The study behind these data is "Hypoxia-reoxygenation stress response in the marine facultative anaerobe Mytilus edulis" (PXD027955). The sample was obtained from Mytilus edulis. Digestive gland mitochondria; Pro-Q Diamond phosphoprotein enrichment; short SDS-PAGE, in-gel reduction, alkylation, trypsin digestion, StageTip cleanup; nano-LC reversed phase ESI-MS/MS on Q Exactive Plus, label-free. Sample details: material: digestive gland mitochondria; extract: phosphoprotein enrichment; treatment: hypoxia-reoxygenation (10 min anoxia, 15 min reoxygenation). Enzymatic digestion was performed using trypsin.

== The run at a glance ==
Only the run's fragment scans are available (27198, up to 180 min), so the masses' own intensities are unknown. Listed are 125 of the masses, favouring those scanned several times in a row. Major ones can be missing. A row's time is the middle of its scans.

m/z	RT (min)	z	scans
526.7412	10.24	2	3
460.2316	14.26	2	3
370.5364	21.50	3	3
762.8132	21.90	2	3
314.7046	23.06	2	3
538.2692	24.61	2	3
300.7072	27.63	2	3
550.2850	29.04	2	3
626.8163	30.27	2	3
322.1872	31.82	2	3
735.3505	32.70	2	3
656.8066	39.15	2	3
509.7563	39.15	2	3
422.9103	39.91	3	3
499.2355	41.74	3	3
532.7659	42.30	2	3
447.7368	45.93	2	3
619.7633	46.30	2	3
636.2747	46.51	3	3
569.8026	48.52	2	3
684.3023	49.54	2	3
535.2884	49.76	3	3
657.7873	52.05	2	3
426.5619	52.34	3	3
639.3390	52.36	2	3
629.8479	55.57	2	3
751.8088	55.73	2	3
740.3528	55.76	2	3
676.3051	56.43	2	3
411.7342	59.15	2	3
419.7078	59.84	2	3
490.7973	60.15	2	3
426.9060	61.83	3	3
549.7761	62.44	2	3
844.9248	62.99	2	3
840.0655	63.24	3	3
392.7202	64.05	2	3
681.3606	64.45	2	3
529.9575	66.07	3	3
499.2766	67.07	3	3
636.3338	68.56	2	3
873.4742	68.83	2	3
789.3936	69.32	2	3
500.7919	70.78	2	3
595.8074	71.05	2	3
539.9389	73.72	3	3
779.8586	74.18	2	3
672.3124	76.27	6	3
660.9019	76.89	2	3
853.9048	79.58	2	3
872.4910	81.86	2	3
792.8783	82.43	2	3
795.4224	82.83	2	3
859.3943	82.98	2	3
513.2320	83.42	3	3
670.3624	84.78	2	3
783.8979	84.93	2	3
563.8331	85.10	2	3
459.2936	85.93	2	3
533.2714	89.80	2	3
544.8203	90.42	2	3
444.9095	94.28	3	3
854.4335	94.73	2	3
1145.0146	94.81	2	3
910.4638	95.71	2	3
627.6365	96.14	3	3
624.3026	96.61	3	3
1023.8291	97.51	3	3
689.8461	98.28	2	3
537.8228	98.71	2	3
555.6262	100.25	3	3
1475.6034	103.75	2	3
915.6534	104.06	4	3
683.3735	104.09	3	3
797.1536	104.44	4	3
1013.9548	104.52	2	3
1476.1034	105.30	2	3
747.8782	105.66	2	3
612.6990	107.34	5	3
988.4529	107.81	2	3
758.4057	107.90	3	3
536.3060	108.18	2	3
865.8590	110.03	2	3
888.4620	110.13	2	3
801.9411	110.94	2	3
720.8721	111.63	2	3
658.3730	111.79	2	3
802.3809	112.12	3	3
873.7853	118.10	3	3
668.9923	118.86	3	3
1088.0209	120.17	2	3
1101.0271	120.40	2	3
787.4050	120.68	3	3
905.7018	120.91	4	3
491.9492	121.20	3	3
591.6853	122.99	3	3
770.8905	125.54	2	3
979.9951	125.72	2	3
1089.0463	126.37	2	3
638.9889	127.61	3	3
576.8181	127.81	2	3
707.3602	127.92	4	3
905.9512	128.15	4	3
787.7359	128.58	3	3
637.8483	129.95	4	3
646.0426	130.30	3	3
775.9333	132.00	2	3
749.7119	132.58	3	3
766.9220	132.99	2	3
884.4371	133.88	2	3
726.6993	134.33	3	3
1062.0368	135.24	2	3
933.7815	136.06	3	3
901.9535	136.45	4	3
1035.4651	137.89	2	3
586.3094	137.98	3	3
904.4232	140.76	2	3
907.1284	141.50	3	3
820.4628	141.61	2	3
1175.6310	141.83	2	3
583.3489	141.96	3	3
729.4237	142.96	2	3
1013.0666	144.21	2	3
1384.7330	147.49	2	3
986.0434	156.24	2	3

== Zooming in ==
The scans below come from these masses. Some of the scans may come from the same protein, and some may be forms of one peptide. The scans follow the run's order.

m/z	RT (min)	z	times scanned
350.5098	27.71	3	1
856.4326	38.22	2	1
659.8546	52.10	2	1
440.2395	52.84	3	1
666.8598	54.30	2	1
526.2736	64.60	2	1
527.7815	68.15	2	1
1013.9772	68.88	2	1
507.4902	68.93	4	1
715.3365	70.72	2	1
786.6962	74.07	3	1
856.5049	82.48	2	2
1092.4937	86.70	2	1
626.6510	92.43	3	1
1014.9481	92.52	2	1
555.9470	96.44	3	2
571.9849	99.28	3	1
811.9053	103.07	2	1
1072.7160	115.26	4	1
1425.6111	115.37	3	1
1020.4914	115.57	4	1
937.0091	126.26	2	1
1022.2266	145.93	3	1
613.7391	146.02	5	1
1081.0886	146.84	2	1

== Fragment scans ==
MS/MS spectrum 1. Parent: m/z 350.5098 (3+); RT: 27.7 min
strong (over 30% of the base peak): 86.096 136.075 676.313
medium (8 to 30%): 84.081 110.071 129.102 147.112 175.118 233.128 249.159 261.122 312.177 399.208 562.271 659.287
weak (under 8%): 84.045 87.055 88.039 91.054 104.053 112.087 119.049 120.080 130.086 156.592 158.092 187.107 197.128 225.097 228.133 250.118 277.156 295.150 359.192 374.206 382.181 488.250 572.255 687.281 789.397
Assignments:
- y1 +R, 175.118
- y2 +H, 312.177
- y2^2, 156.592
- y3 +S, 399.208
- y4 +Y, 562.271
- y5 +N, 676.313
- y6 +I, 789.397
- b2 +PY, 261.122
- b3 +I, 374.206
- b4 +N, 488.250
- y1-17, 158.092
- y2-17, 295.150
- y3-17, 382.181
- y5-17, 659.287
- a2, 233.128
- SH internal, 225.097
- IN internal, 228.133
- YI-28 internal, 249.159
- YI internal, 277.156
- imm L/I, 86.096
- imm N, 87.055
- imm H, 110.071
- imm R-17, 112.087
- imm Y, 136.075
Plausible peptides:
1) PYINYSHR, probability 99%
Protein: Galectin domain-containing protein (MEDL_66897, A0A8S3VNS3)

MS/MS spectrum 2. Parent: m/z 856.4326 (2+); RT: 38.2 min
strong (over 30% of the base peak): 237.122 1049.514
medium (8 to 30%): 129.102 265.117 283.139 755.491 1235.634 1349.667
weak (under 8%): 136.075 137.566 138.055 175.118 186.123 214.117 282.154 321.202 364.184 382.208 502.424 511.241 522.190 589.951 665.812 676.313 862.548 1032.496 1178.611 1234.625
Assignments:
- y1 +R, 175.118
- y5, 676.313
- y8 +PYI, 1049.514
- y10 +GK, 1234.625
- b2 +TY, 265.117
- b3 +V, 364.184
- a2, 237.122
- GK internal, 186.123
- VN internal, 214.117
- imm Y, 136.075
Plausible peptides:
1) TYVNGKPYINYSHR, probability 90%
Protein: Galectin domain-containing protein (MEDL_66897, A0A8S3VNS3)

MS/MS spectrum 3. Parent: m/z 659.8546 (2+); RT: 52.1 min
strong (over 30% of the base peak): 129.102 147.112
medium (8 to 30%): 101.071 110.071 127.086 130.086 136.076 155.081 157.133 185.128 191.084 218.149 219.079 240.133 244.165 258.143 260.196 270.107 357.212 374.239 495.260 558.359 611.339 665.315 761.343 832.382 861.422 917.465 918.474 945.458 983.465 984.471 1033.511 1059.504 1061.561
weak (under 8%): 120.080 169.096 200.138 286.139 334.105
Assignments:
- y1 +K, 147.112
- y2 +I, 260.196
- y3 +N, 374.239
- y5 +AI, 558.359
- y9, 1061.561
- b2 +KE, 258.143
- b6, 761.343
- b7 +A, 832.382
- b8 +I, 945.458
- b9 +N, 1059.504
- y1-18, 129.102
- y1-17, 130.086
- y3-17, 357.212
- b2-18, 240.133
- a8, 917.465
Plausible peptides:
1) KETC(cam)EIAINIK, probability 99%
Protein: Galectin domain-containing protein (MEDL_66897, A0A8S3VNS3)

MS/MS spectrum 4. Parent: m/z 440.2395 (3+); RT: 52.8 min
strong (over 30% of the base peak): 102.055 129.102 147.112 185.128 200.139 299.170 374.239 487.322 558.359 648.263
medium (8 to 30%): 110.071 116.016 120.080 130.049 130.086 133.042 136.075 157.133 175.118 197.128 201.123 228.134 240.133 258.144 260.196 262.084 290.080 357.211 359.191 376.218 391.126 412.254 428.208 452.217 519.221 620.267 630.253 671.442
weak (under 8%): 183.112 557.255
The same neutral mass as scan 3, in a different charge state. Recurring here: scan 3's b2, y1, y2, y3 and y5.
Assignments:
- y1 +K, 147.112
- y2 +I, 260.196
- y3 +N, 374.239
- y4 +I, 487.322
- y5 +A, 558.359
- y6 +I, 671.442
- b2 +KE, 258.144
- b3 +T, 359.191
- b4 +C(cam), 519.221
- b5 +E, 648.263
- y1-18, 129.102
- y1-17, 130.086
- y3-17, 357.211
- b2-18, 240.133
- b5-18, 630.253
- a5, 620.267
- IA-28 internal, 157.133
- IA internal, 185.128
- IN-28 internal, 200.139
- IN internal, 228.134
- TC(cam) internal, 262.084
- C(cam)E internal, 290.080
- AIN internal, 299.170
- ETC(cam) internal, 391.126
- IAIN internal, 412.254
- imm E, 102.055
- imm C(cam), 133.042
Plausible peptides:
1) KETC(cam)EIAINIK, probability 99%
Protein: Galectin domain-containing protein (MEDL_66897, A0A8S3VNS3)

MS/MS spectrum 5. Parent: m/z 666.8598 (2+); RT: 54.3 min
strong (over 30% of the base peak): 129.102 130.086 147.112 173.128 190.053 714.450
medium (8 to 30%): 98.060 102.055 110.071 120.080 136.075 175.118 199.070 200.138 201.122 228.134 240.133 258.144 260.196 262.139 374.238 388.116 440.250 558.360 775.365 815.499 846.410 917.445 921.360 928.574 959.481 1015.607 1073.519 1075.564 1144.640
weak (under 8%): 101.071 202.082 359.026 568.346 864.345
Compared with scan 4, this peptide measures about 14.01 Da heavier. Shared peaks include scan 4's b2, y1, y2, y3 and y5.
Assignments:
- y1 +K, 147.112
- y2 +I, 260.196
- y3 +N, 374.238
- y5 +AI, 558.360
- y9, 1075.564
- b2 +KE, 258.144
- b6, 775.365
- b7 +A, 846.410
- b8 +I, 959.481
- b9 +N, 1073.519
- y1-18, 129.102
- y1-17, 130.086
- b2-18, 240.133
- imm E, 102.055
Plausible peptides:
1) KETC(pam)EIAINIK, probability 70%
Protein: Galectin domain-containing protein (MEDL_66897, A0A8S3VNS3), if the peptide is right

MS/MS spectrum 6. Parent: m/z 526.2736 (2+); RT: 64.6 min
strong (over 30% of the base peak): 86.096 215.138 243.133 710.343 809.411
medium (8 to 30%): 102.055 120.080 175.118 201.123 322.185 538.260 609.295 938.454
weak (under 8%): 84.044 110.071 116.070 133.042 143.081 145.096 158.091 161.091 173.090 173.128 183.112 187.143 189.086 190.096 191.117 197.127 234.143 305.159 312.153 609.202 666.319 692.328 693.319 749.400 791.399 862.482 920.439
Assignments:
- y1 +R, 175.118
- y2 +F, 322.185
- y4 +SE, 538.260
- y5 +A, 609.295
- y6 +T, 710.343
- y7 +V, 809.411
- y8 +E, 938.454
- b2 +IE, 243.133
- y1-17, 158.091
- y2-17, 305.159
- y6-18, 692.328
- y6-17, 693.319
- y7-18, 791.399
- y8-18, 920.439
- a2, 215.138
- TA-28 internal, 145.096
- TA internal, 173.090
- VT-28 internal, 173.128
- VT-18 internal, 183.112
- VT internal, 201.123
- imm E-18, 84.044
- imm L/I, 86.096
- imm E, 102.055
- imm F, 120.080
Plausible peptides:
1) IEVTASEFR, probability 99%
Protein: Galectin domain-containing protein (MEDL_66897, A0A8S3VNS3)

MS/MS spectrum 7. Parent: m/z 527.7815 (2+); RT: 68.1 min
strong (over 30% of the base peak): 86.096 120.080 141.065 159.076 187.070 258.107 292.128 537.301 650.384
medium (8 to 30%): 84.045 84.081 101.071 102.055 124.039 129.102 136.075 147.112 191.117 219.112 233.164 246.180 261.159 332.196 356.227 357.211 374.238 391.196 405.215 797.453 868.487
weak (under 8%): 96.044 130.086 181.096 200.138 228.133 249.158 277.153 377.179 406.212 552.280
Assignments:
- y1 +K, 147.112
- y2 +V, 246.180
- y3 +Q, 374.238
- y4 +Y, 537.301
- y5 +I, 650.384
- y6 +F, 797.453
- y7 +A, 868.487
- b2 +GE, 187.070
- b3 +A, 258.107
- y1-18, 129.102
- y1-17, 130.086
- y3-18, 356.227
- y3-17, 357.211
- a2, 159.076
- AF-28 internal, 191.117
- QV-28 internal, 200.138
- AF internal, 219.112
- QV internal, 228.133
- FI-28 internal, 233.164
- IY-28 internal, 249.158
- FI internal, 261.159
- IY internal, 277.153
- YQ internal, 292.128
- AFI internal, 332.196
- YQV internal, 391.196
- FIYQ internal, 552.280
- imm E-18, 84.045
- imm K-17, 84.081
- imm L/I, 86.096
- imm Q, 101.071
- imm E, 102.055
- imm F, 120.080
- imm Y, 136.075
Plausible peptides:
1) GEAFIYQVK, probability 99%
Protein: Galectin domain-containing protein (MEDL_66897, A0A8S3VNS3)

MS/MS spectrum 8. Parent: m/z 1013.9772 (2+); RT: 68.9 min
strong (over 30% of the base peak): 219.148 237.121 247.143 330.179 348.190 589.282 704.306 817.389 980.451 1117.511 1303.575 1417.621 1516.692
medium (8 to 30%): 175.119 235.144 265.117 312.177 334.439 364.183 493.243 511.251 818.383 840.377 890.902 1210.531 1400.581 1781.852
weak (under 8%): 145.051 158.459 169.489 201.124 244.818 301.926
Assignments:
- y1 +R, 175.119
- y2 +H, 312.177
- y4 +YN, 589.282
- y5 +D, 704.306
- y6 +I, 817.389
- y7 +Y, 980.451
- y8 +H, 1117.511
- y10 +GE, 1303.575
- y11 +N, 1417.621
- y12 +V, 1516.692
- y13^2 +Y, 840.377
- y14^2 +T, 890.902
- b2 +FV, 247.143
- b3 +T, 348.190
- b4 +Y, 511.251
- b10, 1210.531
- y11-17, 1400.581
- b3-18, 330.179
- b4-18, 493.243
- a2, 219.148
- VT internal, 201.124
- TY-28 internal, 237.121
- TY internal, 265.117
- VTY internal, 364.183
Plausible peptides:
1) FVTYVNGEHYIDYNHR, probability 99%
Protein: Galectin domain-containing protein (MEDL_66897, A0A8S3VNS3)

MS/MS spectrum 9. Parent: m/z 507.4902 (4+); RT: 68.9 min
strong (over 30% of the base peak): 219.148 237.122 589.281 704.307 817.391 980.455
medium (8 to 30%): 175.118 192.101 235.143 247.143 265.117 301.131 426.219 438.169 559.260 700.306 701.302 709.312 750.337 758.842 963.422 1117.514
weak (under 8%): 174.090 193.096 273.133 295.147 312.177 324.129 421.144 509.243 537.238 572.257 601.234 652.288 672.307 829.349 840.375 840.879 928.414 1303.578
The same neutral mass as scan 8, in a different charge state and at about the same time. Shared peaks include scan 8's y2, y4, y5, y6, y7, y8, y10 and y13^2.
Assignments:
- y1 +R, 175.118
- y2 +H, 312.177
- y3 +N, 426.219
- y4 +Y, 589.281
- y4^2, 295.147
- y5 +D, 704.307
- y6 +I, 817.391
- y6^3, 273.133
- y7 +Y, 980.455
- y8 +H, 1117.514
- y8^2, 559.260
- y10 +GE, 1303.578
- y10^2, 652.288
- y11^2 +N, 709.312
- y12^2 +V, 758.842
- y13^2 +Y, 840.375
- b2 +FV, 247.143
- y4-17, 572.257
- y7-17, 963.422
- y11-18^2, 700.306
- y12-17^2, 750.337
- a2, 219.148
- TY-28 internal, 237.122
- TY internal, 265.117
- GEH internal, 324.129
- NGEH internal, 438.169
- y13^2 isotope, 840.879
Plausible peptides:
1) FVTYVNGEHYIDYNHR, probability 99%
Protein: Galectin domain-containing protein (MEDL_66897, A0A8S3VNS3)

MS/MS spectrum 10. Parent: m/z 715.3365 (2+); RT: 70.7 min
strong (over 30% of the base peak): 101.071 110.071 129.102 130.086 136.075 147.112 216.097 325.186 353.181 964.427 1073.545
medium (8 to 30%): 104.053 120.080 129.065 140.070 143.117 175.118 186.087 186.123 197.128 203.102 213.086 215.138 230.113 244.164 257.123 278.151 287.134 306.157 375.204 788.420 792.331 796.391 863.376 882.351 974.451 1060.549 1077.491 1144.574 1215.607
Assignments:
- y1 +K, 147.112
- y8, 792.331
- y9 +A, 863.376
- y10 +T, 964.427
- y11 +I, 1077.491
- b4, 353.181
- y1-18, 129.102
- y1-17, 130.086
- a4, 325.186
- imm Q, 101.071
Plausible peptides:
1) (pyro)-QAAVITAEGDSEGAK, probability 90%
Protein: Prohibitin (MEDL_50108, A0A8S3U687)

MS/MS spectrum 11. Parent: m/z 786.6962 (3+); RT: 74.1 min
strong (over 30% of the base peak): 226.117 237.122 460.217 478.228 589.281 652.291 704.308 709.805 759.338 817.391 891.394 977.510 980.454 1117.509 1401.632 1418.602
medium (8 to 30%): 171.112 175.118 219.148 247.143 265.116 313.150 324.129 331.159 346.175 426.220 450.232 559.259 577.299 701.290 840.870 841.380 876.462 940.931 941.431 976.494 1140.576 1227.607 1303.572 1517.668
Compared with scan 8, this peptide measures about 331.13 Da heavier. Recurring here: that scan's y1, y4, y5, y6, y7, y8 and y10.
Assignments:
- y1 +R, 175.118
- y3 +NH, 426.220
- y4 +Y, 589.281
- y5 +D, 704.308
- y6 +I, 817.391
- y7 +Y, 980.454
- y8 +H, 1117.509
- y8^2, 559.259
- y10 +GE, 1303.572
- y10^2, 652.291
- y11 +N(deam), 1418.602
- y11^2, 709.805
- y12 +V, 1517.668
- y12^2, 759.338
- y13^2 +Y, 840.870
- y14^2 +T, 891.394
- y15^2 +V, 940.931
- b3 +SDK, 331.159
- b4 +F, 478.228
- b5 +V, 577.299
- y11-17^2, 701.290
- b3-18, 313.150
- b4-18, 460.217
- a4, 450.232
- FV-28 internal, 219.148
- TY-28 internal, 237.122
- FV internal, 247.143
- TY internal, 265.116
- GEH internal, 324.129
- y13^2 isotope, 841.380
- y15^2 isotope, 941.431
Plausible peptides:
1) SDKFVTYVN(deam)GEHYIDYNHR, probability 99%
Protein: Galectin domain-containing protein (MEDL_66897, A0A8S3VNS3)

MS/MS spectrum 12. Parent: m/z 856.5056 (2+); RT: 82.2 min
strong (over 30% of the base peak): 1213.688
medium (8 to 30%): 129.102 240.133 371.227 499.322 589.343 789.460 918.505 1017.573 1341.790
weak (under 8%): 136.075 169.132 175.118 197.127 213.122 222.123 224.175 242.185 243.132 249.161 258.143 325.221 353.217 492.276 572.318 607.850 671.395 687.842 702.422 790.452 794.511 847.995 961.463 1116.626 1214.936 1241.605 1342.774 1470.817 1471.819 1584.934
Assignments:
- y1 +R, 175.118
- y5, 589.343
- y6 +L, 702.422
- y7 +S, 789.460
- y8 +E, 918.505
- y9 +V, 1017.573
- y11 +PV, 1213.688
- y12 +K, 1341.790
- y12^2, 671.395
- y13 +E, 1470.817
- b2 +KL, 242.185
- b3 +E, 371.227
- b4 +K, 499.322
- b7 +PVV, 794.511
- y5-17, 572.318
- b2-18, 224.175
- b3-18, 353.217
- precursor-17^2, 847.995
- PV-28 internal, 169.132
- PV internal, 197.127
- EK-18 internal, 240.133
- LE internal, 243.132
- EK internal, 258.143
- KPV internal, 325.221
- y13 isotope, 1471.819
Plausible peptides:
1) KLEKPVVESLPFGLR, probability 99%
Protein: Galectin domain-containing protein (MEDL_66897, A0A8S3VNS3)

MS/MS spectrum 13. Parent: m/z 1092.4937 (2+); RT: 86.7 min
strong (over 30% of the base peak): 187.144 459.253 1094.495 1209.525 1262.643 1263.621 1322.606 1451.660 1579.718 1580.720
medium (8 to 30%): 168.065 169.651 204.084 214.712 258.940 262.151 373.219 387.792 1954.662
Assignments:
- y3 +PTR, 373.219
- y9, 1094.495
- y10 +D, 1209.525
- y11 +I, 1322.606
- y13 +EQ, 1579.718
- y13 isotope, 1580.720
Plausible peptides:
1) SQTTWEQIDC(cam)GQQFTPTR isolated at M+1, probability 85%
Protein: ORM1-like protein 3,ORM1-like protein 2,ORM1-like protein,ORM1-like protein 1 (MEDL_8380, A0A8S3QCA2)

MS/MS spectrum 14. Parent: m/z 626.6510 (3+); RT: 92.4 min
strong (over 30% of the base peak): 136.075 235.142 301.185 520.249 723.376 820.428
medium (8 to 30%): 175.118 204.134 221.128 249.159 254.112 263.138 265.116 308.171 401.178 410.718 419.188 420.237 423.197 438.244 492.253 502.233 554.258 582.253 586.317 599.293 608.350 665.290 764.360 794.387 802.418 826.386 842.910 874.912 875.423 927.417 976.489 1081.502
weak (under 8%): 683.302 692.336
Assignments:
- y2 +GK, 204.134
- y3 +P, 301.185
- y4 +H, 438.244
- y6 +GL, 608.350
- y7 +N(deam), 723.376
- y8 +P, 820.428
- y8^2, 410.718
- b2 +VY, 263.138
- y4-18, 420.237
- b7-18, 764.360
- b8-18, 927.417
- a2, 235.142
- YT internal, 265.116
- GLH internal, 308.171
- PSSF internal, 419.188
- N(deam)GLH internal, 423.197
- PN(deam)GLH internal, 520.249
- PSSFY internal, 582.253
- imm Y, 136.075
Plausible peptides:
1) VYTPSSFYIPN(deam)GLHPGK, probability 90%
Protein: a variant or close relative of Galectin domain-containing protein (MEDL_66897, A0A8S3VNS3)

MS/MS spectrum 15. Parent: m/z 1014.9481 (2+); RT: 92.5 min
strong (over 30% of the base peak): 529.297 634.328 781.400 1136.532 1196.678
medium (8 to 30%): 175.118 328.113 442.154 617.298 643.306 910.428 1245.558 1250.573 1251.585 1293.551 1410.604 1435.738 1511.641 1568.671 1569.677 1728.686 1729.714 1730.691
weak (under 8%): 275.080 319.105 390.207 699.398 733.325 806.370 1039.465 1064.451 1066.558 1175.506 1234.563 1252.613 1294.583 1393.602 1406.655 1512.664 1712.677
Assignments: -
Plausible peptides: no confident match
Part of the spectrum fits: ISVC(cam)GTC(cam)NPEEFPFQSR (2+, m/z 1014.45): y1 175.118, y3 390.207, y5 634.328, y6 781.400, y9 1136.532, y10 1250.573, y11 1410.604, y13 1568.671

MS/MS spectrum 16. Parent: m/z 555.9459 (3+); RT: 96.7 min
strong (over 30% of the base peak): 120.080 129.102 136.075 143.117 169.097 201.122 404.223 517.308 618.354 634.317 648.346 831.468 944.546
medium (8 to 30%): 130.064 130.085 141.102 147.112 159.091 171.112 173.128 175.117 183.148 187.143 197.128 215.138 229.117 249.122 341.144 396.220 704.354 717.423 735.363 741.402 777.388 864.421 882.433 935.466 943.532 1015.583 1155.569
Assignments:
- y1 +R, 175.117
- y3 +TQ, 404.223
- y4 +I, 517.308
- y5 +M, 648.346
- y6 +E, 777.388
- y7 +S, 864.421
- y8 +A, 935.466
- b2 +AV, 171.112
- a2, 143.117
- imm F, 120.080
Plausible peptides:
1) AVVAQFDASEMITQR, probability 99%
Protein: Prohibitin (MEDL_50108, A0A8S3U687)

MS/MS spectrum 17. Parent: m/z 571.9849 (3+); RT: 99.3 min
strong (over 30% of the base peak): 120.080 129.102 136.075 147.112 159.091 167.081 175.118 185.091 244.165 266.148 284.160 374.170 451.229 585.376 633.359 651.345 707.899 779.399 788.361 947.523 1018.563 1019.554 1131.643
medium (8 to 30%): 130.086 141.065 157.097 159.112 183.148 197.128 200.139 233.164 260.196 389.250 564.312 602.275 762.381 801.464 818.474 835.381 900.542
Assignments:
- y1 +K, 147.112
- y2 +I, 260.196
- y5 +PFE, 633.359
- y7 +GK, 818.474
- y8 +E, 947.523
- y9 +A, 1018.563
- y10 +I, 1131.643
- y13^2 +PSV, 707.899
- y1-18, 129.102
- y1-17, 130.086
- PSV-18 internal, 266.148
- PSV internal, 284.160
- PFE internal, 374.170
- imm F, 120.080
Plausible peptides:
1) ADIPSVIAEGKPFEIK, probability 99%
Protein: Galectin domain-containing protein (MEDL_66897, A0A8S3VNS3)

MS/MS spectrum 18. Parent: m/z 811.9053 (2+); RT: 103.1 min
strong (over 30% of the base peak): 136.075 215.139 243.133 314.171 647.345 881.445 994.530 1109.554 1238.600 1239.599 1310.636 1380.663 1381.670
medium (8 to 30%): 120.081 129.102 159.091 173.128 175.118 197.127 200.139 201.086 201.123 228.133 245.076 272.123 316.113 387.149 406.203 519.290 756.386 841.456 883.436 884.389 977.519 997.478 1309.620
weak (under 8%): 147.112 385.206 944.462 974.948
Assignments:
- y1 +R, 175.118
- y4 +SGS, 406.203
- y5 +L, 519.290
- y6 +Q, 647.345
- y8 +AY, 881.445
- y9 +I, 994.530
- y10 +D, 1109.554
- y11 +E, 1238.600
- y13 +AA, 1380.663
- b2 +LE, 243.133
- b3 +A, 314.171
- b4 +A, 385.206
- a2, 215.139
- LS-28 internal, 173.128
- EA internal, 201.086
- LS internal, 201.123
- ED internal, 245.076
- EAA internal, 272.123
- AED internal, 316.113
- AAED internal, 387.149
- imm Y, 136.075
- y11 isotope, 1239.599
- y13 isotope, 1381.670
Plausible peptides:
1) LEAAEDIAYQLSGSR, probability 99%
Protein: Prohibitin (MEDL_50108, A0A8S3U687)

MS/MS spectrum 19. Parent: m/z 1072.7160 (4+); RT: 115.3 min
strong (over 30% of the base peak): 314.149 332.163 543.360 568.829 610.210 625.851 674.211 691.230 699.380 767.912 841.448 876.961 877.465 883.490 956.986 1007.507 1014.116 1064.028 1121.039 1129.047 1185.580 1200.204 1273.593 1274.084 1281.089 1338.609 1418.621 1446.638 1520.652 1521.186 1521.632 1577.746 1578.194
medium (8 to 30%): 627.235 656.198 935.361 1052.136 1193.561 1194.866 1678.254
Assignments:
- y5, 543.360
- y8 +PNE, 883.490
- y10^2 +PR, 568.829
- y11^2 +N, 625.851
- y12^2 +F, 699.380
- y13^2 +H, 767.912
- y14^2 +F, 841.448
- y15^2 +A, 876.961
- y16^2 +C(cam), 956.986
- y17^2 +T, 1007.507
- y19^2 +NE, 1129.047
- y20^2 +E, 1193.561
- y21^2 +C(cam), 1273.593
- y24^2 +GC(pam)D, 1446.638
- b7, 691.230
- b9 +PF, 935.361
- b7-64, 627.235
- b7-17, 674.211
- PFS-18 internal, 314.149
- PFS internal, 332.163
- y15^2 isotope, 877.465
- y21^2 isotope, 1274.084
Plausible peptides:
1) GAGM(ox)DNEPFSINFGC(pam)DC(cam)ENETC(cam)AFHFNPRPNEGVVIR, probability 35%
Protein: Galectin domain-containing protein (MEDL_66897, A0A8S3VNS3), if the peptide is right

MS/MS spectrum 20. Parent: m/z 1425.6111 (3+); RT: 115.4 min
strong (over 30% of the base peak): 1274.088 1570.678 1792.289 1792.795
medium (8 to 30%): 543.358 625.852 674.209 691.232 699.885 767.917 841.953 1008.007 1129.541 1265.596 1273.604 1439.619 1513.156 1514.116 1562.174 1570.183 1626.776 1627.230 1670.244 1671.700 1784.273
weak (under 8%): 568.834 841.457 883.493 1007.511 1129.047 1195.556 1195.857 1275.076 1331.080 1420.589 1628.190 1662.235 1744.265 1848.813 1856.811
Assignments:
- y5, 543.358
- y8 +PNE, 883.493
- y10^2 +PR, 568.834
- y11^2 +N, 625.852
- y13^2 +HF, 767.917
- y14^2 +F, 841.457
- y17^2 +TC(cam)A, 1007.511
- y19^2 +NE, 1129.047
- y21^2 +C(cam)E, 1273.604
- y22^2 +D, 1331.080
- y24^2 +GC(cam), 1439.619
- y25^2 +F, 1513.156
- y26^2 +N, 1570.183
- y28^2 +SI, 1670.244
- y30^2 +PF, 1792.289
- y31^2 +E, 1856.811
- b7, 691.232
- b7-17, 674.209
- y14^2 isotope, 841.953
- y17^2 isotope, 1008.007
- y19^2 isotope, 1129.541
- y26^2 isotope, 1570.678
- y30^2 isotope, 1792.795
Plausible peptides:
1) GAGM(ox)DNEPFSINFGC(cam)DC(cam)ENETC(cam)AFHFNPRPNEGVVIR isolated at M+1, probability 75%
2) GAGM(ox)DNEPFSIN(deam)FGC(cam)DC(cam)ENETC(cam)AFHFNPRPNEGVVIR, probability 10%
Protein: Galectin domain-containing protein (MEDL_66897, A0A8S3VNS3)

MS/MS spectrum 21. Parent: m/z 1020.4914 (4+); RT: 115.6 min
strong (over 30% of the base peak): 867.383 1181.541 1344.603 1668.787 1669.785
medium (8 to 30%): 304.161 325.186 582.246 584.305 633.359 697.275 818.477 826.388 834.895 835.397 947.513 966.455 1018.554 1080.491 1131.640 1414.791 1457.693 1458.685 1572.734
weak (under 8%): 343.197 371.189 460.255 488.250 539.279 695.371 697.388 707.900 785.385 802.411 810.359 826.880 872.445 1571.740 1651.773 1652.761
Assignments:
- y5, 633.359
- y7 +GK, 818.477
- y8 +E, 947.513
- y9 +A, 1018.554
- y10 +I, 1131.640
- y13 +PSV, 1414.791
- y13^2, 707.900
- b4, 371.189
- b33^3, 1181.541
- a4, 343.197
Plausible peptides:
1) IAEGQVIMNC(cam)C(cam)TGGDWGEEEKADIPSVIAEGKPFEIK isolated at M+1, probability 55%
Protein: Galectin domain-containing protein (MEDL_66897, A0A8S3VNS3), if the peptide is right

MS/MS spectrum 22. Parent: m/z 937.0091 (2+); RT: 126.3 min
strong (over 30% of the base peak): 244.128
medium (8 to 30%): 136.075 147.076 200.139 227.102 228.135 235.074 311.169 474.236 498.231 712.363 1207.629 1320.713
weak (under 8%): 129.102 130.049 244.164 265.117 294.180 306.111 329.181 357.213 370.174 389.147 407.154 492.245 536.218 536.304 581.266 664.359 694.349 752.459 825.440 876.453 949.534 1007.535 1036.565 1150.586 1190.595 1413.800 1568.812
Assignments:
- y1 +Q, 147.076
- y2 +P, 244.128
- y3 +L, 357.213
- b2 +NI, 228.135
- b3 +T, 329.181
- b4 +Y, 492.245
- y1-17, 130.049
- y2-17, 227.102
- b3-18, 311.169
- b4-18, 474.236
- a2, 200.139
- TY internal, 265.117
- PSGQ internal, 370.174
- PSGQQ internal, 498.231
- imm Y, 136.075
Plausible peptides:
1) NITYLPSGQQTLLSLPQ, probability 90%
Protein: Prohibitin (MEDL_50108, A0A8S3U687)
Apparently also in the isolation window: M(ox)SATFIGNSTAIQELFK (2+, m/z 937.47): b2 235.074, y2 294.180, b3 306.111, y4 536.304, y8 949.534, y9 1036.565, y11 1207.629, y12 1320.713

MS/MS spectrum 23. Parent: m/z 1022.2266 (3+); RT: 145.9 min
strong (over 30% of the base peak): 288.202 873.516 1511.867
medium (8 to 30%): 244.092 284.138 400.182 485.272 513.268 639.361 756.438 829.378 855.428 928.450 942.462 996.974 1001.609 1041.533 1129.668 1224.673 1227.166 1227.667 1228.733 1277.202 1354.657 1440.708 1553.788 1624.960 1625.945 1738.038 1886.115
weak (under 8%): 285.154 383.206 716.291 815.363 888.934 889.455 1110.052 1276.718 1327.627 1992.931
Assignments:
- y2 +IR, 288.202
- y7, 873.516
- y8 +K, 1001.609
- y9 +Q, 1129.668
- y10 +V, 1228.733
- y12 +PW, 1511.867
- y12^2, 756.438
- y13 +I, 1624.960
- y14 +L, 1738.038
- y21^2, 1227.166
- b3 +GVQ, 285.154
- b4 +D, 400.182
- b5 +I, 513.268
- b13, 1327.627
- b14 +L, 1440.708
- b15 +I, 1553.788
- a5, 485.272
- QD internal, 244.092
- PW internal, 284.138
- PWV internal, 383.206
- PWVQK internal, 639.361
- y21^2 isotope, 1227.667
Plausible peptides:
1) GVQDIVSGEGTHFLIPWVQKPIIFDIR, probability 99%
Protein: Prohibitin (MEDL_50108, A0A8S3U687)

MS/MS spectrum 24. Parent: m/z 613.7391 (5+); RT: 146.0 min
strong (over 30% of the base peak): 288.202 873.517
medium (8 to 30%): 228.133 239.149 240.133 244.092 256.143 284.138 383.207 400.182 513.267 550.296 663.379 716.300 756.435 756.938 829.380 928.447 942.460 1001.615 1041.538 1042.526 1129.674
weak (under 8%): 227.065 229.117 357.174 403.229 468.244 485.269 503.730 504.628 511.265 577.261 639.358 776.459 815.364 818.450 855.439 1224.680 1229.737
Same neutral mass as scan 23, in a different charge state and at about the same time. The peaks in common include scan 23's b4, b5, y2, y7, y8, y9 and y12^2.
Assignments:
- y2 +IR, 288.202
- y3 +D, 403.229
- y4 +F, 550.296
- y5 +I, 663.379
- y6 +I, 776.459
- y7 +P, 873.517
- y8 +K, 1001.615
- y9 +Q, 1129.674
- y12^2 +PWV, 756.435
- y12^3, 504.628
- y21^3, 818.450
- b4, 400.182
- b5 +I, 513.267
- b10, 942.460
- a5, 485.269
- VQ internal, 228.133
- DI internal, 229.117
- QD internal, 244.092
- PW-28 internal, 256.143
- PW internal, 284.138
- QDI internal, 357.174
- PWV internal, 383.207
- PWVQ internal, 511.265
- PWVQK internal, 639.358
- y12^2 isotope, 756.938
Plausible peptides:
1) GVQDIVSGEGTHFLIPWVQKPIIFDIR, probability 99%
Protein: Prohibitin (MEDL_50108, A0A8S3U687)

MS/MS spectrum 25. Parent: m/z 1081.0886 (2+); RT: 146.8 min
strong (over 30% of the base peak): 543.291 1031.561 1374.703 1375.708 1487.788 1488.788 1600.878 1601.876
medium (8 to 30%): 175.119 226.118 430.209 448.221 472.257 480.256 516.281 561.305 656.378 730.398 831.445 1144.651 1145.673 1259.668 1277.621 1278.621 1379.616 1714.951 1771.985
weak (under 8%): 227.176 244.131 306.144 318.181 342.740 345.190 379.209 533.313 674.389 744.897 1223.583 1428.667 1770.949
Assignments:
- y1 +R, 175.119
- y3 +FG, 379.209
- y4 +T, 480.256
- y6 +HL, 730.398
- y7 +T, 831.445
- y9 +SL, 1031.561
- y10 +I, 1144.651
- y11 +D, 1259.668
- y12 +D, 1374.703
- y13 +L, 1487.788
- y14 +I, 1600.878
- y16 +GL, 1770.949
- b3 +AAT, 244.131
- b5 +FG, 448.221
- b6 +L, 561.305
- b7 +I, 674.389
- b3-18, 226.118
- b5-18, 430.209
- b6-18, 543.291
- b7-18, 656.378
- LI internal, 227.176
- TFG internal, 306.144
- FGL internal, 318.181
- y12 isotope, 1375.708
- y13 isotope, 1488.788
- y14 isotope, 1601.876
Plausible peptides:
1) AATFGLILDDISLTHLTFGR, probability 99%
Protein: Prohibitin (MEDL_50108, A0A8S3U687)

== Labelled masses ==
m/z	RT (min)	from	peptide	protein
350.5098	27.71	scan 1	PYINYSHR	Galectin domain-containing protein (A0A8S3VNS3)
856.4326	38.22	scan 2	TYVNGKPYINYSHR	Galectin domain-containing protein (A0A8S3VNS3)
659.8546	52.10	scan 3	KETC(cam)EIAINIK	Galectin domain-containing protein (A0A8S3VNS3)
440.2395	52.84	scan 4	KETC(cam)EIAINIK	Galectin domain-containing protein (A0A8S3VNS3)
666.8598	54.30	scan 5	KETC(pam)EIAINIK (uncertain)	Galectin domain-containing protein (A0A8S3VNS3), if the peptide is right
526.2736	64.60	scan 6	IEVTASEFR	Galectin domain-containing protein (A0A8S3VNS3)
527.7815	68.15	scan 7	GEAFIYQVK	Galectin domain-containing protein (A0A8S3VNS3)
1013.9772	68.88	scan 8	FVTYVNGEHYIDYNHR	Galectin domain-containing protein (A0A8S3VNS3)
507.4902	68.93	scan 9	FVTYVNGEHYIDYNHR	Galectin domain-containing protein (A0A8S3VNS3)
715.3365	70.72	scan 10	(pyro)-QAAVITAEGDSEGAK	Prohibitin (A0A8S3U687)
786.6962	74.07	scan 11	SDKFVTYVN(deam)GEHYIDYNHR	Galectin domain-containing protein (A0A8S3VNS3)
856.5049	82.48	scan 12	KLEKPVVESLPFGLR	Galectin domain-containing protein (A0A8S3VNS3)
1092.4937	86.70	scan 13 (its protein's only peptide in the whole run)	SQTTWEQIDC(cam)GQQFTPTR isolated at M+1	ORM1-like protein 3,ORM1-like protein 2,ORM1-like protein,ORM1-like protein 1 (A0A8S3QCA2) (rests on one peptide)
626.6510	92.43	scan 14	VYTPSSFYIPN(deam)GLHPGK	a variant or close relative of Galectin domain-containing protein (A0A8S3VNS3)
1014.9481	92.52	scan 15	unknown	-
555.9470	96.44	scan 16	AVVAQFDASEMITQR	Prohibitin (A0A8S3U687)
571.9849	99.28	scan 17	ADIPSVIAEGKPFEIK	Galectin domain-containing protein (A0A8S3VNS3)
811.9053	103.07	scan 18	LEAAEDIAYQLSGSR	Prohibitin (A0A8S3U687)
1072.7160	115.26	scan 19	GAGM(ox)DNEPFSINFGC(pam)DC(cam)ENETC(cam)AFHFNPRPNEGVVIR (only a guess)	Galectin domain-containing protein (A0A8S3VNS3), if the peptide is right
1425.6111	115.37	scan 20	GAGM(ox)DNEPFSINFGC(cam)DC(cam)ENETC(cam)AFHFNPRPNEGVVIR isolated at M+1 (uncertain)	Galectin domain-containing protein (A0A8S3VNS3)
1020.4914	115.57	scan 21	IAEGQVIMNC(cam)C(cam)TGGDWGEEEKADIPSVIAEGKPFEIK isolated at M+1 (uncertain)	Galectin domain-containing protein (A0A8S3VNS3), if the peptide is right
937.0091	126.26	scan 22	NITYLPSGQQTLLSLPQ	Prohibitin (A0A8S3U687)
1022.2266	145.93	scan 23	GVQDIVSGEGTHFLIPWVQKPIIFDIR	Prohibitin (A0A8S3U687)
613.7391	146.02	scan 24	GVQDIVSGEGTHFLIPWVQKPIIFDIR	Prohibitin (A0A8S3U687)
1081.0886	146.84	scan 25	AATFGLILDDISLTHLTFGR	Prohibitin (A0A8S3U687)

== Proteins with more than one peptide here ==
- Scans 1, 2, 3, 4, 6, 7, 8, 9, 11, 12, 14, 17 and 20: 11 peptides of Galectin domain-containing protein (MEDL_66897, A0A8S3VNS3) or of its close relatives. Scans 5, 19 and 21 may belong here too.
- Scans 10, 16, 18, 22, 23, 24 and 25: 6 peptides of Prohibitin (MEDL_50108, A0A8S3U687). These scans cover residues 42-68, 127-141, 156-175, 191-205 and 224-255 of its 255 residues.